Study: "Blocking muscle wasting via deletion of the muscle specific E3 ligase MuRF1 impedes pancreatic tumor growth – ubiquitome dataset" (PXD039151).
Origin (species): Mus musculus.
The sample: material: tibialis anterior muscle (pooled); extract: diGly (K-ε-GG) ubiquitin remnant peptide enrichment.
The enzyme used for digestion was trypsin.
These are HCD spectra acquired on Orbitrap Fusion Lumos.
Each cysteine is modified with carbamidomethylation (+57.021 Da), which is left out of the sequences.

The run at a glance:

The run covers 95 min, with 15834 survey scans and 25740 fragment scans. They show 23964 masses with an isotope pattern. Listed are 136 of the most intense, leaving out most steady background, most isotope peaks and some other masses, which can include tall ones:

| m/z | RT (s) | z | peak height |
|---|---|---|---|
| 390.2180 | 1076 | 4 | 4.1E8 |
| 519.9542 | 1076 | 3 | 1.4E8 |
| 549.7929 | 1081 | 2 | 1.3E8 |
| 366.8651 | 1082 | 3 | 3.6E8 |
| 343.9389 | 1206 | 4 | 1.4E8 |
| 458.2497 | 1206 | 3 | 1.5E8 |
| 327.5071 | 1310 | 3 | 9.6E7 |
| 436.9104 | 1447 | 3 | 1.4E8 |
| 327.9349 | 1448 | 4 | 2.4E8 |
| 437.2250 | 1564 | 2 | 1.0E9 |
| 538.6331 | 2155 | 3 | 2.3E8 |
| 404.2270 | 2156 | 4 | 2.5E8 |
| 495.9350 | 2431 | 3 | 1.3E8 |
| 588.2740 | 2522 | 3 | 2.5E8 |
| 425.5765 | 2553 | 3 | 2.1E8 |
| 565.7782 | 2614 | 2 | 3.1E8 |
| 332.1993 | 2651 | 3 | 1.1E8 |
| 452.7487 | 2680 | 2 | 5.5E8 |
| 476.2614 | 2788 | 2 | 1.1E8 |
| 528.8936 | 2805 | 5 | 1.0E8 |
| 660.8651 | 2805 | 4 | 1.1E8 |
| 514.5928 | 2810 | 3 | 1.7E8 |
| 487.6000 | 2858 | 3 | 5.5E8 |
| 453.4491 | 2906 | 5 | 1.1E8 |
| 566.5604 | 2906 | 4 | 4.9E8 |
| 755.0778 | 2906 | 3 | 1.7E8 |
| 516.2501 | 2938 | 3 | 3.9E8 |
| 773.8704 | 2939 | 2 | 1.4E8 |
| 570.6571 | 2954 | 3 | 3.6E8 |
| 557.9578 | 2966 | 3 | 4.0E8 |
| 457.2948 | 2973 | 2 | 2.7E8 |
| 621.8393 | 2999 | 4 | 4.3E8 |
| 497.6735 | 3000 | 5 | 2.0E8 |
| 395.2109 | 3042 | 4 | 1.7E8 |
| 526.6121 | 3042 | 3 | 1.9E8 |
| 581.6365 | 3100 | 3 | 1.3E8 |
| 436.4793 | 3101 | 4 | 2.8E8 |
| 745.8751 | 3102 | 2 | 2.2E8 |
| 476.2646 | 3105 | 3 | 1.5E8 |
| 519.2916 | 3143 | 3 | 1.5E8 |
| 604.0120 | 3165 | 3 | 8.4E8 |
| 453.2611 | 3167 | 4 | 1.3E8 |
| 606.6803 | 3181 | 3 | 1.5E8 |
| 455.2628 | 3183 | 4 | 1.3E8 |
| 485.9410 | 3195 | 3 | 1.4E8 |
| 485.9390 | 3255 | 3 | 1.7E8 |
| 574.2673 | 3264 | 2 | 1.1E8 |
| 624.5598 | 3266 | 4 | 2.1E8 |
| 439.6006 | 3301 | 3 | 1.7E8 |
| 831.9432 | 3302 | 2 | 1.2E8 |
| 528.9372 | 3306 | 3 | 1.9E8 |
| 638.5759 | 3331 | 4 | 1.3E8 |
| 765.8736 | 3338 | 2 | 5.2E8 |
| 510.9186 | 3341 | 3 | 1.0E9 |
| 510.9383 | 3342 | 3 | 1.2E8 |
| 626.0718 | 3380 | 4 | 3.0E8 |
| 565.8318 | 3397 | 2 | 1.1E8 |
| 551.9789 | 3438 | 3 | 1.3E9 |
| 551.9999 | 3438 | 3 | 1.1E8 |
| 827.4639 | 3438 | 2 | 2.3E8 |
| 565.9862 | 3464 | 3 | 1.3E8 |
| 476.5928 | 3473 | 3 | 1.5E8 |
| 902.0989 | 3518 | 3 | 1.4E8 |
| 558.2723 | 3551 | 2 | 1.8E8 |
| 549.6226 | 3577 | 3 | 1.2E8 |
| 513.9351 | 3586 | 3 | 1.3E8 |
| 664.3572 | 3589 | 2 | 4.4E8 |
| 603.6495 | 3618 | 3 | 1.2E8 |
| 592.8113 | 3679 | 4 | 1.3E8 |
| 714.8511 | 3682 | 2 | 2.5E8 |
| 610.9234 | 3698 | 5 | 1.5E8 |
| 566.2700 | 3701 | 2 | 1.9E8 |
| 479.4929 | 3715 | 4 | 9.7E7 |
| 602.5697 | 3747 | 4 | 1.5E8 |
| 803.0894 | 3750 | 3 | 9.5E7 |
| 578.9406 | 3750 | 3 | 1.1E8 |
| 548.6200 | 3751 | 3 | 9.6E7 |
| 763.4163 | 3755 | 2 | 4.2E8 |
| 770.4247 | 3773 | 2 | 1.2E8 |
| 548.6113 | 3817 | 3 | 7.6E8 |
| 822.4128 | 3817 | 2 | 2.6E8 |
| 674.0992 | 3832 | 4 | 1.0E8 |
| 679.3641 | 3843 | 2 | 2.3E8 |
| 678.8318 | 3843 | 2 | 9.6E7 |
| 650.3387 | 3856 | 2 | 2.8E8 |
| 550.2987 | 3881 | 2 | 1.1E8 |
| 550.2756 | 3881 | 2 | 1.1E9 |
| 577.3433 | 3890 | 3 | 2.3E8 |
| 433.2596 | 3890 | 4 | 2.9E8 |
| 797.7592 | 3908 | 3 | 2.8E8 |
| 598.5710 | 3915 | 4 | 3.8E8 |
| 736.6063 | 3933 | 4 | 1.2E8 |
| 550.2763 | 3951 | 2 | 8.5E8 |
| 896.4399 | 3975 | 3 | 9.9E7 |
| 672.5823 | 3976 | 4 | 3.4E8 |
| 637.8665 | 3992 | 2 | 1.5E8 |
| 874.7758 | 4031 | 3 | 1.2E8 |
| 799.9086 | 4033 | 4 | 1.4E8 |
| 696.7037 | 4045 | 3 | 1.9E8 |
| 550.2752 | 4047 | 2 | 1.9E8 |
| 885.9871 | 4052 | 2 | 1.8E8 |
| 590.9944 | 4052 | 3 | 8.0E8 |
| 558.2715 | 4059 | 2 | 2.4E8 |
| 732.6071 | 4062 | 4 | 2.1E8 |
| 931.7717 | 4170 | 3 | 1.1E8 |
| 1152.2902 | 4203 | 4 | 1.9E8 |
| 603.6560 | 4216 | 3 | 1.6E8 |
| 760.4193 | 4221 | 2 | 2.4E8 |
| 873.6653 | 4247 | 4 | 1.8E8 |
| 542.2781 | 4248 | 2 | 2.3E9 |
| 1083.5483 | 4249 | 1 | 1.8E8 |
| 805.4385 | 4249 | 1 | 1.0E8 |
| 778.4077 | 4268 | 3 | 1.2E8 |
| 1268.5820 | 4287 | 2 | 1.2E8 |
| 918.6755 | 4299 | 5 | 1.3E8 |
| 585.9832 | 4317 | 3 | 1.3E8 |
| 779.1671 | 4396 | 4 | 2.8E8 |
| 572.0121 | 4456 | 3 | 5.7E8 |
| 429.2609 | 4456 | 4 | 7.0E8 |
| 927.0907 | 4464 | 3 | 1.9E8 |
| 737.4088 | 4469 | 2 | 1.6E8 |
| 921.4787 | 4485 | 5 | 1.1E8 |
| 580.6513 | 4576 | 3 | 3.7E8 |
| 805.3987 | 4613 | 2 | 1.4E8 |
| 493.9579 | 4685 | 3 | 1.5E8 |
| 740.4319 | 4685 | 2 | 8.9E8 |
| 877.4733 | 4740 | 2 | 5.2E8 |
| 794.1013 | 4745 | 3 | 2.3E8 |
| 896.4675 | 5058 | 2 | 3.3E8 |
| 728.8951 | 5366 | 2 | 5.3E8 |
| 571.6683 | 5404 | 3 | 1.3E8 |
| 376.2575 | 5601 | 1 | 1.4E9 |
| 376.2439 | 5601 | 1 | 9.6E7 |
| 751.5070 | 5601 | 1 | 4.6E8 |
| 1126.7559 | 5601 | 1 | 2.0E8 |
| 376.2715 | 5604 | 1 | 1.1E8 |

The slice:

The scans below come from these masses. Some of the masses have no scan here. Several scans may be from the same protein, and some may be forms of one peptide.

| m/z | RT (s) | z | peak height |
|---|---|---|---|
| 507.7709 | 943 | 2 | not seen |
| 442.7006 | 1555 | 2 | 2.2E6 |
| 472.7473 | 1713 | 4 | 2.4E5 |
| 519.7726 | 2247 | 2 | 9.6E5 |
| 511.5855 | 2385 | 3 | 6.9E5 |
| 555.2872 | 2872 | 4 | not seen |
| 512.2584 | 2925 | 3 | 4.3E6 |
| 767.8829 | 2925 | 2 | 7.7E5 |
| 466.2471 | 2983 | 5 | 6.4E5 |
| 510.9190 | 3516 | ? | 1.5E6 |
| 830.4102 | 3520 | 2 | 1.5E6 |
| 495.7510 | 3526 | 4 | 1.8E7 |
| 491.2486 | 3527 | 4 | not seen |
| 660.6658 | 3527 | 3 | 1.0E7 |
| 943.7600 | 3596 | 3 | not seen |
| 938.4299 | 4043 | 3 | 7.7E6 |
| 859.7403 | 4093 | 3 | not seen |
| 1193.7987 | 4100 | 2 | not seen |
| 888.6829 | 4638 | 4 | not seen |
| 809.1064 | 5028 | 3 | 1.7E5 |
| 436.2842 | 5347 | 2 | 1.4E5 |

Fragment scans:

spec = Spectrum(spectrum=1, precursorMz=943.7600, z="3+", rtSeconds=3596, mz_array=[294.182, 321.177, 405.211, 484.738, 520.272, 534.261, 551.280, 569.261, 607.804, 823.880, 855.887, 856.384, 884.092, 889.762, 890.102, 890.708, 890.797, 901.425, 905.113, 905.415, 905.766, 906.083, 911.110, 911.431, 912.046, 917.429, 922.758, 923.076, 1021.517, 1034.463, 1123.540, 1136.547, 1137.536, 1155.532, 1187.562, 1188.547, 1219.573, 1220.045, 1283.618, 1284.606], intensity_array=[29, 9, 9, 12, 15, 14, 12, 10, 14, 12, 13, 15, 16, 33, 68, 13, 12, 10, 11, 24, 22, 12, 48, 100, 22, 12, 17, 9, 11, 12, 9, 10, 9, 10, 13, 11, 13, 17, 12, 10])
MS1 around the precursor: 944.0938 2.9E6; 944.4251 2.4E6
Ranking:
  RRAGAEGSS[Phospho]NVFSM[Oxidation]FDQTQIQEFK	0.45
  RRAGAEGS[Phospho]SNVFSM[Oxidation]FDQTQIQEFK	0.40
  something else	0.15
Localization is not certain.
Identified fragments, assuming the first:
| m/z | ion |
|---|---|
| 294.182 | y2 +FK |
| 551.280 | y4 +QE |
| 1021.517 | y8 |
| 1136.547 | y9 +D |
| 1283.618 | y10 +F |
| 321.177 | b6(2+) |
| 405.211 | y3-H2O |
| 534.261 | y4-NH3 |
| 823.880 | y13-H2O(2+) |
| 484.738 | b10-H3PO4(2+) |
| 607.804 | b12-H3PO4(2+) |
| 855.887 | b16-H3PO4(2+) |
| 1034.463 | b19-H3PO4(2+) |
| 1219.573 | b22-H3PO4(2+) |
| 911.110 | p-H3PO4(3+) |
| 856.384 | b16-H3PO4(2+) M+1 |

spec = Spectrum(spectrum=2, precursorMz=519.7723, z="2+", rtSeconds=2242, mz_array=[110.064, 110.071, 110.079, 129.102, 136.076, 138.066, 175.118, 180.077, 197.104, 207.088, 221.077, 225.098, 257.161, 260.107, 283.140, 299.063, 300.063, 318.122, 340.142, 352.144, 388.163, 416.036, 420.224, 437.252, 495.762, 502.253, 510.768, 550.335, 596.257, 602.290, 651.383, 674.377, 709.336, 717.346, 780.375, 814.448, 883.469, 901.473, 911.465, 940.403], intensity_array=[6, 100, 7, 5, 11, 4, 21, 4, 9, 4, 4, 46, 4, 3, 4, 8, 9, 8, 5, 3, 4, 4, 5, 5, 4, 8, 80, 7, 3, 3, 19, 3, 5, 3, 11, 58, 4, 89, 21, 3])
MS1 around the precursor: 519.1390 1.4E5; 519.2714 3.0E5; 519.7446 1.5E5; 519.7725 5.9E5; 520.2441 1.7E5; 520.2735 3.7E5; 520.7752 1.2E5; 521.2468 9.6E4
Ranking:
  HSYTIYVR	0.99
Identified fragments:
| m/z | ion |
|---|---|
| 175.118 | y1 +R |
| 437.252 | y3 +YV |
| 550.335 | y4 +I |
| 651.383 | y5 +T |
| 814.448 | y6 +Y |
| 901.473 | y7 +S |
| 225.098 | b2 +HS |
| 388.163 | b3 +Y |
| 602.290 | b5 +TI |
| 257.161 | y2-NH3 |
| 420.224 | y3-NH3 |
| 883.469 | y7-H2O |
| 207.088 | b2-H2O |
| 197.104 | a2 |
| 510.768 | p-H2O(2+) |
| 110.071 | H immonium |
| 136.076 | Y immonium |

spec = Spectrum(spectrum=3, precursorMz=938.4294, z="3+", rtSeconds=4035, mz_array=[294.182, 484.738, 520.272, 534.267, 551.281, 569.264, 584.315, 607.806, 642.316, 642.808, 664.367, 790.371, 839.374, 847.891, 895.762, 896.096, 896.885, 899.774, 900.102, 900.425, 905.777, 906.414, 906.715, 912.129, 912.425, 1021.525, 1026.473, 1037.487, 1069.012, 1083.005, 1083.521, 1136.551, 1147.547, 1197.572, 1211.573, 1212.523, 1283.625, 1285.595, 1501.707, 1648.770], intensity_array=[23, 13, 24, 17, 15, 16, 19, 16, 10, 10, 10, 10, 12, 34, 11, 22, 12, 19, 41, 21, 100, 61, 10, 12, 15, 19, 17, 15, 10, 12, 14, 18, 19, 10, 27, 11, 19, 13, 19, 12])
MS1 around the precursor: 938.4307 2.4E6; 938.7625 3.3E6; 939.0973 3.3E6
Ranking:
  RRAGAEGS[Phospho]SNVFSMFDQTQIQEFK	0.40
  RRAGAEGSS[Phospho]NVFSMFDQTQIQEFK	0.40
  something else	0.20
Localization is not certain.
Identified fragments, assuming the first:
| m/z | ion |
|---|---|
| 294.182 | y2 +FK |
| 551.281 | y4 +QE |
| 664.367 | y5 +I |
| 1021.525 | y8 +QTQ |
| 1136.551 | y9 +D |
| 1283.625 | y10 +F |
| 642.316 | y10(2+) |
| 1501.707 | y12 +SM |
| 1648.770 | y13 +F |
| 839.374 | b15(2+) |
| 896.885 | b16(2+) +D |
| 484.738 | b10-H3PO4(2+) |
| 534.267 | b11-H3PO4(2+) |
| 607.806 | b12-H3PO4(2+) |
| 790.371 | b15-H3PO4(2+) |
| 847.891 | b16-H3PO4(2+) |
| 1026.473 | b19-H3PO4(2+) |
| 1083.005 | b20-H3PO4(2+) |
| 1211.573 | b22-H3PO4(2+) |
| 905.777 | p-H3PO4(3+) |

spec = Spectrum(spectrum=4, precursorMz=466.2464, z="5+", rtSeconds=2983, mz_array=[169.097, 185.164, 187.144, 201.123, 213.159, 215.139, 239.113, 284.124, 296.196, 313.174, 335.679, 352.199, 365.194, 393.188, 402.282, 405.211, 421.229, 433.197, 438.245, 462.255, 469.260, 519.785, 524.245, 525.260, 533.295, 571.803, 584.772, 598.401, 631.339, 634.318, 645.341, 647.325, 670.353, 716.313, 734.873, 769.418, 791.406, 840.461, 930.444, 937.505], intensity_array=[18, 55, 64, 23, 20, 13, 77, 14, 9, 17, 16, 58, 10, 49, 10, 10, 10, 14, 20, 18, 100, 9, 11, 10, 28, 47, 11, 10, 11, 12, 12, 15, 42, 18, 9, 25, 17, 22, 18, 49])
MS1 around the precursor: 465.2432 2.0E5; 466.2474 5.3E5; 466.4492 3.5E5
Ranking:
  AK[GG]ELNVMFIETSAKAGYNVK	0.45
  something else	0.55
Identified fragments:
| m/z | ion |
|---|---|
| 937.505 | y9 |
| 469.260 | y9(2+) |
| 313.174 | y9(3+) |
| 519.785 | y10(2+) +T |
| 670.353 | b5 |
| 335.679 | b5(2+) |
| 769.418 | b6 +V |
| 645.341 | b10(2+) |
| 634.318 | y6-NH3 |
| 571.803 | b9-H2O(2+) |

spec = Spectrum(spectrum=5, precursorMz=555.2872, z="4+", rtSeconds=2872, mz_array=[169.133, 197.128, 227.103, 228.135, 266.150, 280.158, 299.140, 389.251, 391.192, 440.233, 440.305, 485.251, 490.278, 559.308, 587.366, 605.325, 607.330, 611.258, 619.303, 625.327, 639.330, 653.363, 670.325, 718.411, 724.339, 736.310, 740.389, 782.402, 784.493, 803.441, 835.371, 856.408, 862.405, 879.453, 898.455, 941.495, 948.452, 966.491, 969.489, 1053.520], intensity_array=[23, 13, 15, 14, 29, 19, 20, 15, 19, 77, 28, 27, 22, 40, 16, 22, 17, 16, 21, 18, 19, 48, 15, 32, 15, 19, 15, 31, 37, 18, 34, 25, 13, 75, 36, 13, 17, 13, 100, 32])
Ranking:
  LWAHVYAGAPVSSPEYTK[GG]K	0.98
Identified fragments:
| m/z | ion |
|---|---|
| 389.251 | y2 +K[GG]K |
| 653.363 | y4 +YT |
| 782.402 | y5 +E |
| 879.453 | y6 +P |
| 440.233 | y6(2+) |
| 966.491 | y7 +S |
| 1053.520 | y8 +S |
| 625.327 | y10(2+) +PV |
| 607.330 | b5 |
| 898.455 | b8 +YAG |
| 969.489 | b9 +A |
| 485.251 | b9(2+) |
| 941.495 | a9 |
| 169.133 | PV-CO internal |
| 197.128 | PV internal |
| 227.103 | PE internal |
Probably mixed in: RIGIFSENEEVTDR (3+, m/z 555.61): y3 391.192, b5 587.366, y5 619.303, b7 803.441

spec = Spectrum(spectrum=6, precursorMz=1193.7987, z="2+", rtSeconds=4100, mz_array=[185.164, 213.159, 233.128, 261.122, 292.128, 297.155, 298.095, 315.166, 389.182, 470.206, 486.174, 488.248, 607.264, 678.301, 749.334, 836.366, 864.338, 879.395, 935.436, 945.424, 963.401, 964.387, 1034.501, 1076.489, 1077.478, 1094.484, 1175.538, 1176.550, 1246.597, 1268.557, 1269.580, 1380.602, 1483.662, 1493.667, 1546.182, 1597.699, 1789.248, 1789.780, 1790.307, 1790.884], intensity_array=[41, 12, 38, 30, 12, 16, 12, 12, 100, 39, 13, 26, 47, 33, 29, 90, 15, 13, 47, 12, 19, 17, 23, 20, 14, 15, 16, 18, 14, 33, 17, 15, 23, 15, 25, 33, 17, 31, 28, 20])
Ranking: unassigned

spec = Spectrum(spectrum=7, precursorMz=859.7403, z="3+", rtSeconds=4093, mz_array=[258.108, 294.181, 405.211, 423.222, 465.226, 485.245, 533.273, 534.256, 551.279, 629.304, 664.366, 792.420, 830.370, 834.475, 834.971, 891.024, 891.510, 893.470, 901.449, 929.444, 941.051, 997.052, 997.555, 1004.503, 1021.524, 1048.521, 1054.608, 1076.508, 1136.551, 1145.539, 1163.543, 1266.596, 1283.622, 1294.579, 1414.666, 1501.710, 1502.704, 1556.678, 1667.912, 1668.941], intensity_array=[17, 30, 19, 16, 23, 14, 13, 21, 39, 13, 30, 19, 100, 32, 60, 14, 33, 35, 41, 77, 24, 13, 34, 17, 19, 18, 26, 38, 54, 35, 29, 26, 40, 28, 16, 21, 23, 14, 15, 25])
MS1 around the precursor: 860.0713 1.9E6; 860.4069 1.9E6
Ranking:
  RAGAEGSSNVFSMFDQTQIQEFK	0.99
Identified fragments:
| m/z | ion |
|---|---|
| 294.181 | y2 +FK |
| 423.222 | y3 +E |
| 551.279 | y4 +Q |
| 664.366 | y5 +I |
| 792.420 | y6 +Q |
| 893.470 | y7 +T |
| 1021.524 | y8 +Q |
| 1136.551 | y9 +D |
| 1283.622 | y10 +F |
| 1414.666 | y11 +M |
| 1501.710 | y12 +S |
| 485.245 | b5 |
| 629.304 | b7 +GS |
| 830.370 | b9 +SN |
| 929.444 | b10 +V |
| 465.226 | b10(2+) |
| 1076.508 | b11 +F |
| 1163.543 | b12 +S |
| 1294.579 | b13 +M |
| 1556.678 | b15 +FD |
| 405.211 | y3-H2O |
| 533.273 | y4-H2O |
| 534.256 | y4-NH3 |
| 1004.503 | y8-NH3 |
| 1266.596 | y10-NH3 |
| 1145.539 | b12-H2O |
| 901.449 | a10 |
| 1048.521 | a11 |
| 258.108 | QE internal |
| 1502.704 | y12 M+1 |

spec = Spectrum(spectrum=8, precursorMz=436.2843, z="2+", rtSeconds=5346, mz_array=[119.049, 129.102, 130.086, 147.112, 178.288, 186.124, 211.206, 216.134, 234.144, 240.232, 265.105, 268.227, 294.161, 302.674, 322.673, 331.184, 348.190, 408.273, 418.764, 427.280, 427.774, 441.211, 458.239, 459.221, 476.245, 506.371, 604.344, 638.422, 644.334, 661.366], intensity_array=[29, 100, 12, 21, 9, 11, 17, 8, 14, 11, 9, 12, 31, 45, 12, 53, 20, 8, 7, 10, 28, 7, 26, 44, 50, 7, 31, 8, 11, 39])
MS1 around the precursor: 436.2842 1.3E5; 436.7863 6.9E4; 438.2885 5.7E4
Ranking: no confident match

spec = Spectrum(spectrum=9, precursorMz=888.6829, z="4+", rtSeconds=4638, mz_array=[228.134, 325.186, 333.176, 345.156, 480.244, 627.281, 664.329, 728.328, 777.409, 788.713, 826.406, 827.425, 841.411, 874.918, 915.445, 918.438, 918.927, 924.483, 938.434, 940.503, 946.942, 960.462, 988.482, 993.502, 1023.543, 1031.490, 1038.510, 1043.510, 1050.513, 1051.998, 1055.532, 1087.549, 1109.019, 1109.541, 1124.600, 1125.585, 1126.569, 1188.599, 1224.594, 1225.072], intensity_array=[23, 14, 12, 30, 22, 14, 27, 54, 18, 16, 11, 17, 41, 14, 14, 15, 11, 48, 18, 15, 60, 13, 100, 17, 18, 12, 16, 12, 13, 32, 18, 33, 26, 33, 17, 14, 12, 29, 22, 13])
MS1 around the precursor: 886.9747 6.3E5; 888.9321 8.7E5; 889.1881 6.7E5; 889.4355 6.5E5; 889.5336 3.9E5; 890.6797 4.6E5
Ranking:
  LNVKNEELDAMM[Dioxidation]KEASGPINFTVFLTM[Oxidation]FGEK	0.55
  LNVKNEELDAM[Dioxidation]MKEASGPINFTVFLTM[Oxidation]FGEK	0.35
  something else	0.10
Localization is not certain.
Identified fragments, assuming the first:
| m/z | ion |
|---|---|
| 333.176 | y3 +GEK |
| 480.244 | y4 +F |
| 627.281 | y5 +M[Oxidation] |
| 728.328 | y6 +T |
| 841.411 | y7 +L |
| 988.482 | y8 +F |
| 1087.549 | y9 +V |
| 1188.599 | y10 +T |
| 228.134 | b2 +LN |
| 827.425 | b7 |
| 940.503 | b8 +L |
| 1055.532 | b9 +D |
| 1126.569 | b10 +A |
| 874.918 | b15(2+) |
| 918.438 | b16(2+) +S |
| 946.942 | b17(2+) +G |
| 1051.998 | b19(2+) +PI |
| 1109.019 | b20(2+) +N |
| 788.713 | b21(3+) +F |
| 664.329 | y6-CH4SO |
| 777.409 | y7-CH4SO |
| 924.483 | y8-CH4SO |
| 1124.600 | y10-CH4SO |
| 993.502 | y18-H2O(2+) |
| 1038.510 | b9-NH3 |
| 1109.541 | b10-NH3 |
| 938.434 | b17-NH3(2+) |
| 1043.510 | b19-NH3(2+) |
| 325.186 | PIN internal |

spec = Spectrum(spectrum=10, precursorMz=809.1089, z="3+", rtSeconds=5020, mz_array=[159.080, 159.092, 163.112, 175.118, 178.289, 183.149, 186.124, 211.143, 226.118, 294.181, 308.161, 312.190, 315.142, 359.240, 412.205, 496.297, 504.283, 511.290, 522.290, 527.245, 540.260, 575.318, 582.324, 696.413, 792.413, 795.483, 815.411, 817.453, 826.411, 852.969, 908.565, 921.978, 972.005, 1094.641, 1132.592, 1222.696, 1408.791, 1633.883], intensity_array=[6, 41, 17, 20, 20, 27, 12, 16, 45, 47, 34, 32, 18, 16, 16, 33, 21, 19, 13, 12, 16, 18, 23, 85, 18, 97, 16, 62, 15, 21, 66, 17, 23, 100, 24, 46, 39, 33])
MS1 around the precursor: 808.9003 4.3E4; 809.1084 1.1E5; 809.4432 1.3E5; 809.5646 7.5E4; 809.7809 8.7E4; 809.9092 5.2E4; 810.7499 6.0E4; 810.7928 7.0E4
Ranking:
  [Gln->pyro-Glu]-QVPLTAQAPQWQWLVSIHAIR	0.99
Identified fragments:
| m/z | ion |
|---|---|
| 175.118 | y1 +R |
| 359.240 | y3 +AI |
| 496.297 | y4 +H |
| 696.413 | y6 +SI |
| 795.483 | y7 +V |
| 908.565 | y8 +L |
| 1094.641 | y9 +W |
| 1222.696 | y10 +Q |
| 1408.791 | y11 +W |
| 1633.883 | y13 +PQ |
| 817.453 | y13(2+) |
| 852.969 | y14(2+) +A |
| 308.161 | b3 +[Gln->pyro-Glu]-QVP |
| 522.290 | b5 +LT |
| 792.413 | b8 +AQA |
| 504.283 | b5-H2O |
| 575.318 | b6-H2O |
| 183.149 | PL-CO internal |
| 211.143 | PL internal |
| 226.118 | PQ internal |
| 294.181 | PLT-H2O internal |
| 312.190 | PLT internal |
| 315.142 | QW internal |
| 582.324 | PLTAQA internal |
| 159.092 | W immonium |

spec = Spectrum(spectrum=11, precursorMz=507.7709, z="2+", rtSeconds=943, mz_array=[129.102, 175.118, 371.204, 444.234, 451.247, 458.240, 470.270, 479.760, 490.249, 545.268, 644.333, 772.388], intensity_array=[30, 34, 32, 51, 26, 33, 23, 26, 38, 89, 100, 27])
Ranking:
  K[GG]QVSGPER	0.99
Identified fragments:
| m/z | ion |
|---|---|
| 175.118 | y1 +R |
| 458.240 | y4 +GPE |
| 545.268 | y5 +S |
| 644.333 | y6 +V |
| 772.388 | y7 +Q |
| 371.204 | b2 +K[GG]Q |
| 470.270 | b3 +V |

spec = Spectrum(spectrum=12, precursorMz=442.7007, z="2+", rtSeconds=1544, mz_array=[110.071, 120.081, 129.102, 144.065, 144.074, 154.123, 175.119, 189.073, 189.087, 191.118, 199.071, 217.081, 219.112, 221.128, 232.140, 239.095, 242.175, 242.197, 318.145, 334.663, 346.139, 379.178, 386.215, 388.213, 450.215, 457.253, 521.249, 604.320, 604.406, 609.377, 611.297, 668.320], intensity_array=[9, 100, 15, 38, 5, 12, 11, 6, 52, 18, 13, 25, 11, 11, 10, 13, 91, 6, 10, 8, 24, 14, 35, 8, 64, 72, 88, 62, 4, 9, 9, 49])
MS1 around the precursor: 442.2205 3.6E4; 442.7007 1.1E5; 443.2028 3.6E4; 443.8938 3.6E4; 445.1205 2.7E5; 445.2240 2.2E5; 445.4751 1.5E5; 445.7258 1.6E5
Ranking:
  DTFAAM[Oxidation]GR	0.99
Identified fragments:
| m/z | ion |
|---|---|
| 175.119 | y1 +R |
| 232.140 | y2 +G |
| 379.178 | y3 +M[Oxidation] |
| 450.215 | y4 +A |
| 521.249 | y5 +A |
| 668.320 | y6 +F |
| 334.663 | y6(2+) |
| 217.081 | b2 +DT |
| 386.215 | y4-CH4SO |
| 457.253 | y5-CH4SO |
| 604.320 | y6-CH4SO |
| 199.071 | b2-H2O |
| 346.139 | b3-H2O |
| 189.087 | a2 |
| 191.118 | FA-CO internal |
| 219.112 | FA internal |
| 120.081 | F immonium |

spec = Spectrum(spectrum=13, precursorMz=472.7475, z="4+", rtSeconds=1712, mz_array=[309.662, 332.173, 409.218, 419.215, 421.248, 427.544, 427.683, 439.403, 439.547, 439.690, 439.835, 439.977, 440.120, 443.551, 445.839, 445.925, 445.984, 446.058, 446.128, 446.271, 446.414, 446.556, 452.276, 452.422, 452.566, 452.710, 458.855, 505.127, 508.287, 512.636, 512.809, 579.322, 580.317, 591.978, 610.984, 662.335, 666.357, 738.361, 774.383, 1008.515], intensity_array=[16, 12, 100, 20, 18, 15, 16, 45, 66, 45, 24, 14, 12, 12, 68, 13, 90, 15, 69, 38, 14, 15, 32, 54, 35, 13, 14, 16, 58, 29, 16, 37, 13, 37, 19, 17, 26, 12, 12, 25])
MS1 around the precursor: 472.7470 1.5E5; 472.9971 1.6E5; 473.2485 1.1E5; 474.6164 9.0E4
Ranking:
  K[GG]VAHSDKPGSTSAVSFR	0.65
  KVAHSDK[GG]PGSTSAVSFR	0.20
Localization is not certain.
Identified fragments, assuming the first:
| m/z | ion |
|---|---|
| 409.218 | y3 +SFR |
| 508.287 | y4 +V |
| 579.322 | y5 +A |
| 666.357 | y6 +S |
| 1008.515 | y10 |
| 738.361 | y14(2+) |

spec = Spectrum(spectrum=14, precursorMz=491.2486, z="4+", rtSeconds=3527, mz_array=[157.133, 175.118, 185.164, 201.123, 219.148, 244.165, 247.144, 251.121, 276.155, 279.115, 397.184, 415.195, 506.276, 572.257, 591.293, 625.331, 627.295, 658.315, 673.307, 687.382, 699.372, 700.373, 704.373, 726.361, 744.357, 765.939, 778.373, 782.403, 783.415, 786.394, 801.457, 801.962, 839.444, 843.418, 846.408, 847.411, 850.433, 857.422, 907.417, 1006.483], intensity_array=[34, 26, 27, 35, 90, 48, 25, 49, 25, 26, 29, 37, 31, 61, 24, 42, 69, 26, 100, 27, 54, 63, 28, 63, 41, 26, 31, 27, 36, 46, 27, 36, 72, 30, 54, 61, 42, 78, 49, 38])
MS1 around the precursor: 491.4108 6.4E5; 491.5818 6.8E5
Ranking:
  VEVRPMMYVALTYD[Dehydrated]HR	0.35
  something else	0.65
Identified fragments:
| m/z | ion |
|---|---|
| 175.118 | y1 +R |
| 572.257 | y4 +YD[Dehydrated]H |
| 673.307 | y5 +T |
| 786.394 | y6 +L |
| 857.422 | y7 +A |
| 843.418 | b7 |
| 1006.483 | b8 +Y |
| 201.123 | a2 |

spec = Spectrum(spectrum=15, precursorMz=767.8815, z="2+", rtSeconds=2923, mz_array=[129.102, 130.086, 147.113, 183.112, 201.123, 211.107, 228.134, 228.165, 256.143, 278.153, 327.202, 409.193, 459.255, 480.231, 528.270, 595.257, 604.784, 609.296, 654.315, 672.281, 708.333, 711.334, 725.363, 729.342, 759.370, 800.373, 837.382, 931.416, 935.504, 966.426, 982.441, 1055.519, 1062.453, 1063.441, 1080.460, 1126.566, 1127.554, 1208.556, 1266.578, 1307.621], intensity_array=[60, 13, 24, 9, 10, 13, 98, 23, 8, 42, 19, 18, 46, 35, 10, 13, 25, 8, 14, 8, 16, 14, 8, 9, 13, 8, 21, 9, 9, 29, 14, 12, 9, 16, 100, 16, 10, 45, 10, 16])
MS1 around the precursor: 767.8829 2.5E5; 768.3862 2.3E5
Ranking:
  LNVKNEELDAMMK	0.99
Identified fragments:
| m/z | ion |
|---|---|
| 147.113 | y1 +K |
| 278.153 | y2 +M |
| 409.193 | y3 +M |
| 480.231 | y4 +A |
| 595.257 | y5 +D |
| 708.333 | y6 +L |
| 837.382 | y7 +E |
| 966.426 | y8 +E |
| 1080.460 | y9 +N |
| 1208.556 | y10 +K |
| 604.784 | y10(2+) |
| 1307.621 | y11 +V |
| 654.315 | y11(2+) |
| 711.334 | y12(2+) +N |
| 228.134 | b2 +LN |
| 327.202 | b3 +V |
| 1055.519 | b9 |
| 528.270 | b9(2+) |
| 1126.566 | b10 +A |
| 129.102 | y1-H2O |
| 130.086 | y1-NH3 |
| 1062.453 | y9-H2O |
| 1063.441 | y9-NH3 |
| 211.107 | b2-NH3 |
| 759.370 | p-NH3(2+) |

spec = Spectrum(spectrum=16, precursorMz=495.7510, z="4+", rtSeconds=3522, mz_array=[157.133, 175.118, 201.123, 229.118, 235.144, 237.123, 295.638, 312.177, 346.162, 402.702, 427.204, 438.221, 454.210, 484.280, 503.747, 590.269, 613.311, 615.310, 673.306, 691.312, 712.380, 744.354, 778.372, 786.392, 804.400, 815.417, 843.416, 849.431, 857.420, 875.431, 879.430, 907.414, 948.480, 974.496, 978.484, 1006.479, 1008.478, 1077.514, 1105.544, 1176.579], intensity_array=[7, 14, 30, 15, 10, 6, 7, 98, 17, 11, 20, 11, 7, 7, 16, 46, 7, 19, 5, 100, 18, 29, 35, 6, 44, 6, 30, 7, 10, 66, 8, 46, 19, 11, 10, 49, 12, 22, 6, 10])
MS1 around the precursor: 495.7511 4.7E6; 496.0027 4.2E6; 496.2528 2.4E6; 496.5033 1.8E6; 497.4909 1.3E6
Ranking:
  VEVRPMMYVALTYDHR	0.99
Identified fragments:
| m/z | ion |
|---|---|
| 175.118 | y1 +R |
| 312.177 | y2 +H |
| 427.204 | y3 +D |
| 590.269 | y4 +Y |
| 295.638 | y4(2+) |
| 691.312 | y5 +T |
| 346.162 | y5(2+) |
| 804.400 | y6 +L |
| 402.702 | y6(2+) |
| 875.431 | y7 +A |
| 438.221 | y7(2+) |
| 974.496 | y8 +V |
| 229.118 | b2 +VE |
| 484.280 | b4 +VR |
| 712.380 | b6 +PM |
| 843.416 | b7 +M |
| 1006.479 | b8 +Y |
| 503.747 | b8(2+) |
| 1105.544 | b9 +V |
| 1176.579 | b10 +A |
| 673.306 | y5-H2O |
| 786.392 | y6-H2O |
| 857.420 | y7-H2O |
| 201.123 | a2 |
| 978.484 | a8 |

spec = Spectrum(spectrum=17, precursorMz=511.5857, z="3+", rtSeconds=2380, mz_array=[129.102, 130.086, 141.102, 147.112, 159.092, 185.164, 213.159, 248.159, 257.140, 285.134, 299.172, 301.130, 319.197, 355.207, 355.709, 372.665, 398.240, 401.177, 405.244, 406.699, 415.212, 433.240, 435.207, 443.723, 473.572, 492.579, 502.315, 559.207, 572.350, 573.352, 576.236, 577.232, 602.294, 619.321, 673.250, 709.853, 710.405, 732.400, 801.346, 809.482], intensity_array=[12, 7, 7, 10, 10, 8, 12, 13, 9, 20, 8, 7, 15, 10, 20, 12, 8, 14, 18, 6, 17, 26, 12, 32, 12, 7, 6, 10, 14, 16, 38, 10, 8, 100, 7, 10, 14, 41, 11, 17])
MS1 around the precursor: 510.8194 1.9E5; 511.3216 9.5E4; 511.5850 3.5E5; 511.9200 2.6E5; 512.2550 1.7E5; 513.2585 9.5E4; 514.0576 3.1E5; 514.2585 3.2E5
Ranking:
  HFCNK[GG]LWNATK	0.99
Identified fragments:
| m/z | ion |
|---|---|
| 147.112 | y1 +K |
| 248.159 | y2 +T |
| 319.197 | y3 +A |
| 433.240 | y4 +N |
| 619.321 | y5 +W |
| 732.400 | y6 +L |
| 285.134 | b2 +HF |
| 559.207 | b4 +CN |
| 801.346 | b5 +K[GG] |
| 401.177 | b5(2+) |
| 129.102 | y1-H2O |
| 130.086 | y1-NH3 |
| 602.294 | y5-NH3 |
| 257.140 | a2 |
| 301.130 | WN internal |
| 159.092 | W immonium |

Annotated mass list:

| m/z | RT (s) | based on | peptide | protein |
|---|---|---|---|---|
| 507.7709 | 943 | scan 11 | K[GG]QVSGPER | Cryab |
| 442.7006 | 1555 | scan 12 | DTFAAM[Oxidation]GR | Myl11 |
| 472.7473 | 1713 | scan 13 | K[GG]VAHSDKPGSTSAVSFR (site uncertain) | Vapa |
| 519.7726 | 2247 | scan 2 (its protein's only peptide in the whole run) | HSYTIYVR | Fsd2 (rests on one peptide) |
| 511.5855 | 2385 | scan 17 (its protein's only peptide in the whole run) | HFCNK[GG]LWNATK | Vars1 (rests on one peptide) |
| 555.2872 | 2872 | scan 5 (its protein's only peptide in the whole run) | LWAHVYAGAPVSSPEYTK[GG]K | Ube2k (rests on one peptide) |
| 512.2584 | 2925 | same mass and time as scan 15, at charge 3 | LNVKNEELDAMMK | Myl11 |
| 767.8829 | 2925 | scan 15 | LNVKNEELDAMMK | Myl11 |
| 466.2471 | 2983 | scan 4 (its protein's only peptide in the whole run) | AK[GG]ELNVMFIETSAKAGYNVK (only a guess) | Rab6a, if the peptide is right (rests on one peptide) |
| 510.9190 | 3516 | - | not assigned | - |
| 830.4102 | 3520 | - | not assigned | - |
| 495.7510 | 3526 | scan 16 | VEVRPMMYVALTYDHR | Dlst |
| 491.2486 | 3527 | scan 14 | VEVRPMMYVALTYD[Dehydrated]HR (only a guess) | Dlst, if the peptide is right |
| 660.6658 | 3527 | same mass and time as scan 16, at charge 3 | VEVRPMMYVALTYDHR | Dlst |
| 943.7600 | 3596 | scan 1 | RRAGAEGSS[Phospho]NVFSM[Oxidation]FDQTQIQEFK (site uncertain) | Myl11 |
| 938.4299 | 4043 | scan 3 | RRAGAEGS[Phospho]SNVFSMFDQTQIQEFK (site uncertain) | Myl11 |
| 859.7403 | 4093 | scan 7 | RAGAEGSSNVFSMFDQTQIQEFK | Myl11 |
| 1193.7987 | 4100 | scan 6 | not assigned | - |
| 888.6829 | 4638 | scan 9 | LNVKNEELDAMM[Dioxidation]KEASGPINFTVFLTM[Oxidation]FGEK (site uncertain) | Myl11 |
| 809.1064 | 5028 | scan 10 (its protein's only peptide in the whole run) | [Gln->pyro-Glu]-QVPLTAQAPQWQWLVSIHAIR | Ppm1f (rests on one peptide) |
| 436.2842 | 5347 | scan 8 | not assigned | - |

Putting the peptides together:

- Scans 1, 3, 7, 9, 12 and 15: 5 peptides of Myosin regulatory light chain 11 (Myl11, P97457). These scans cover residues 8-31 and 52-90 of its 169 residues.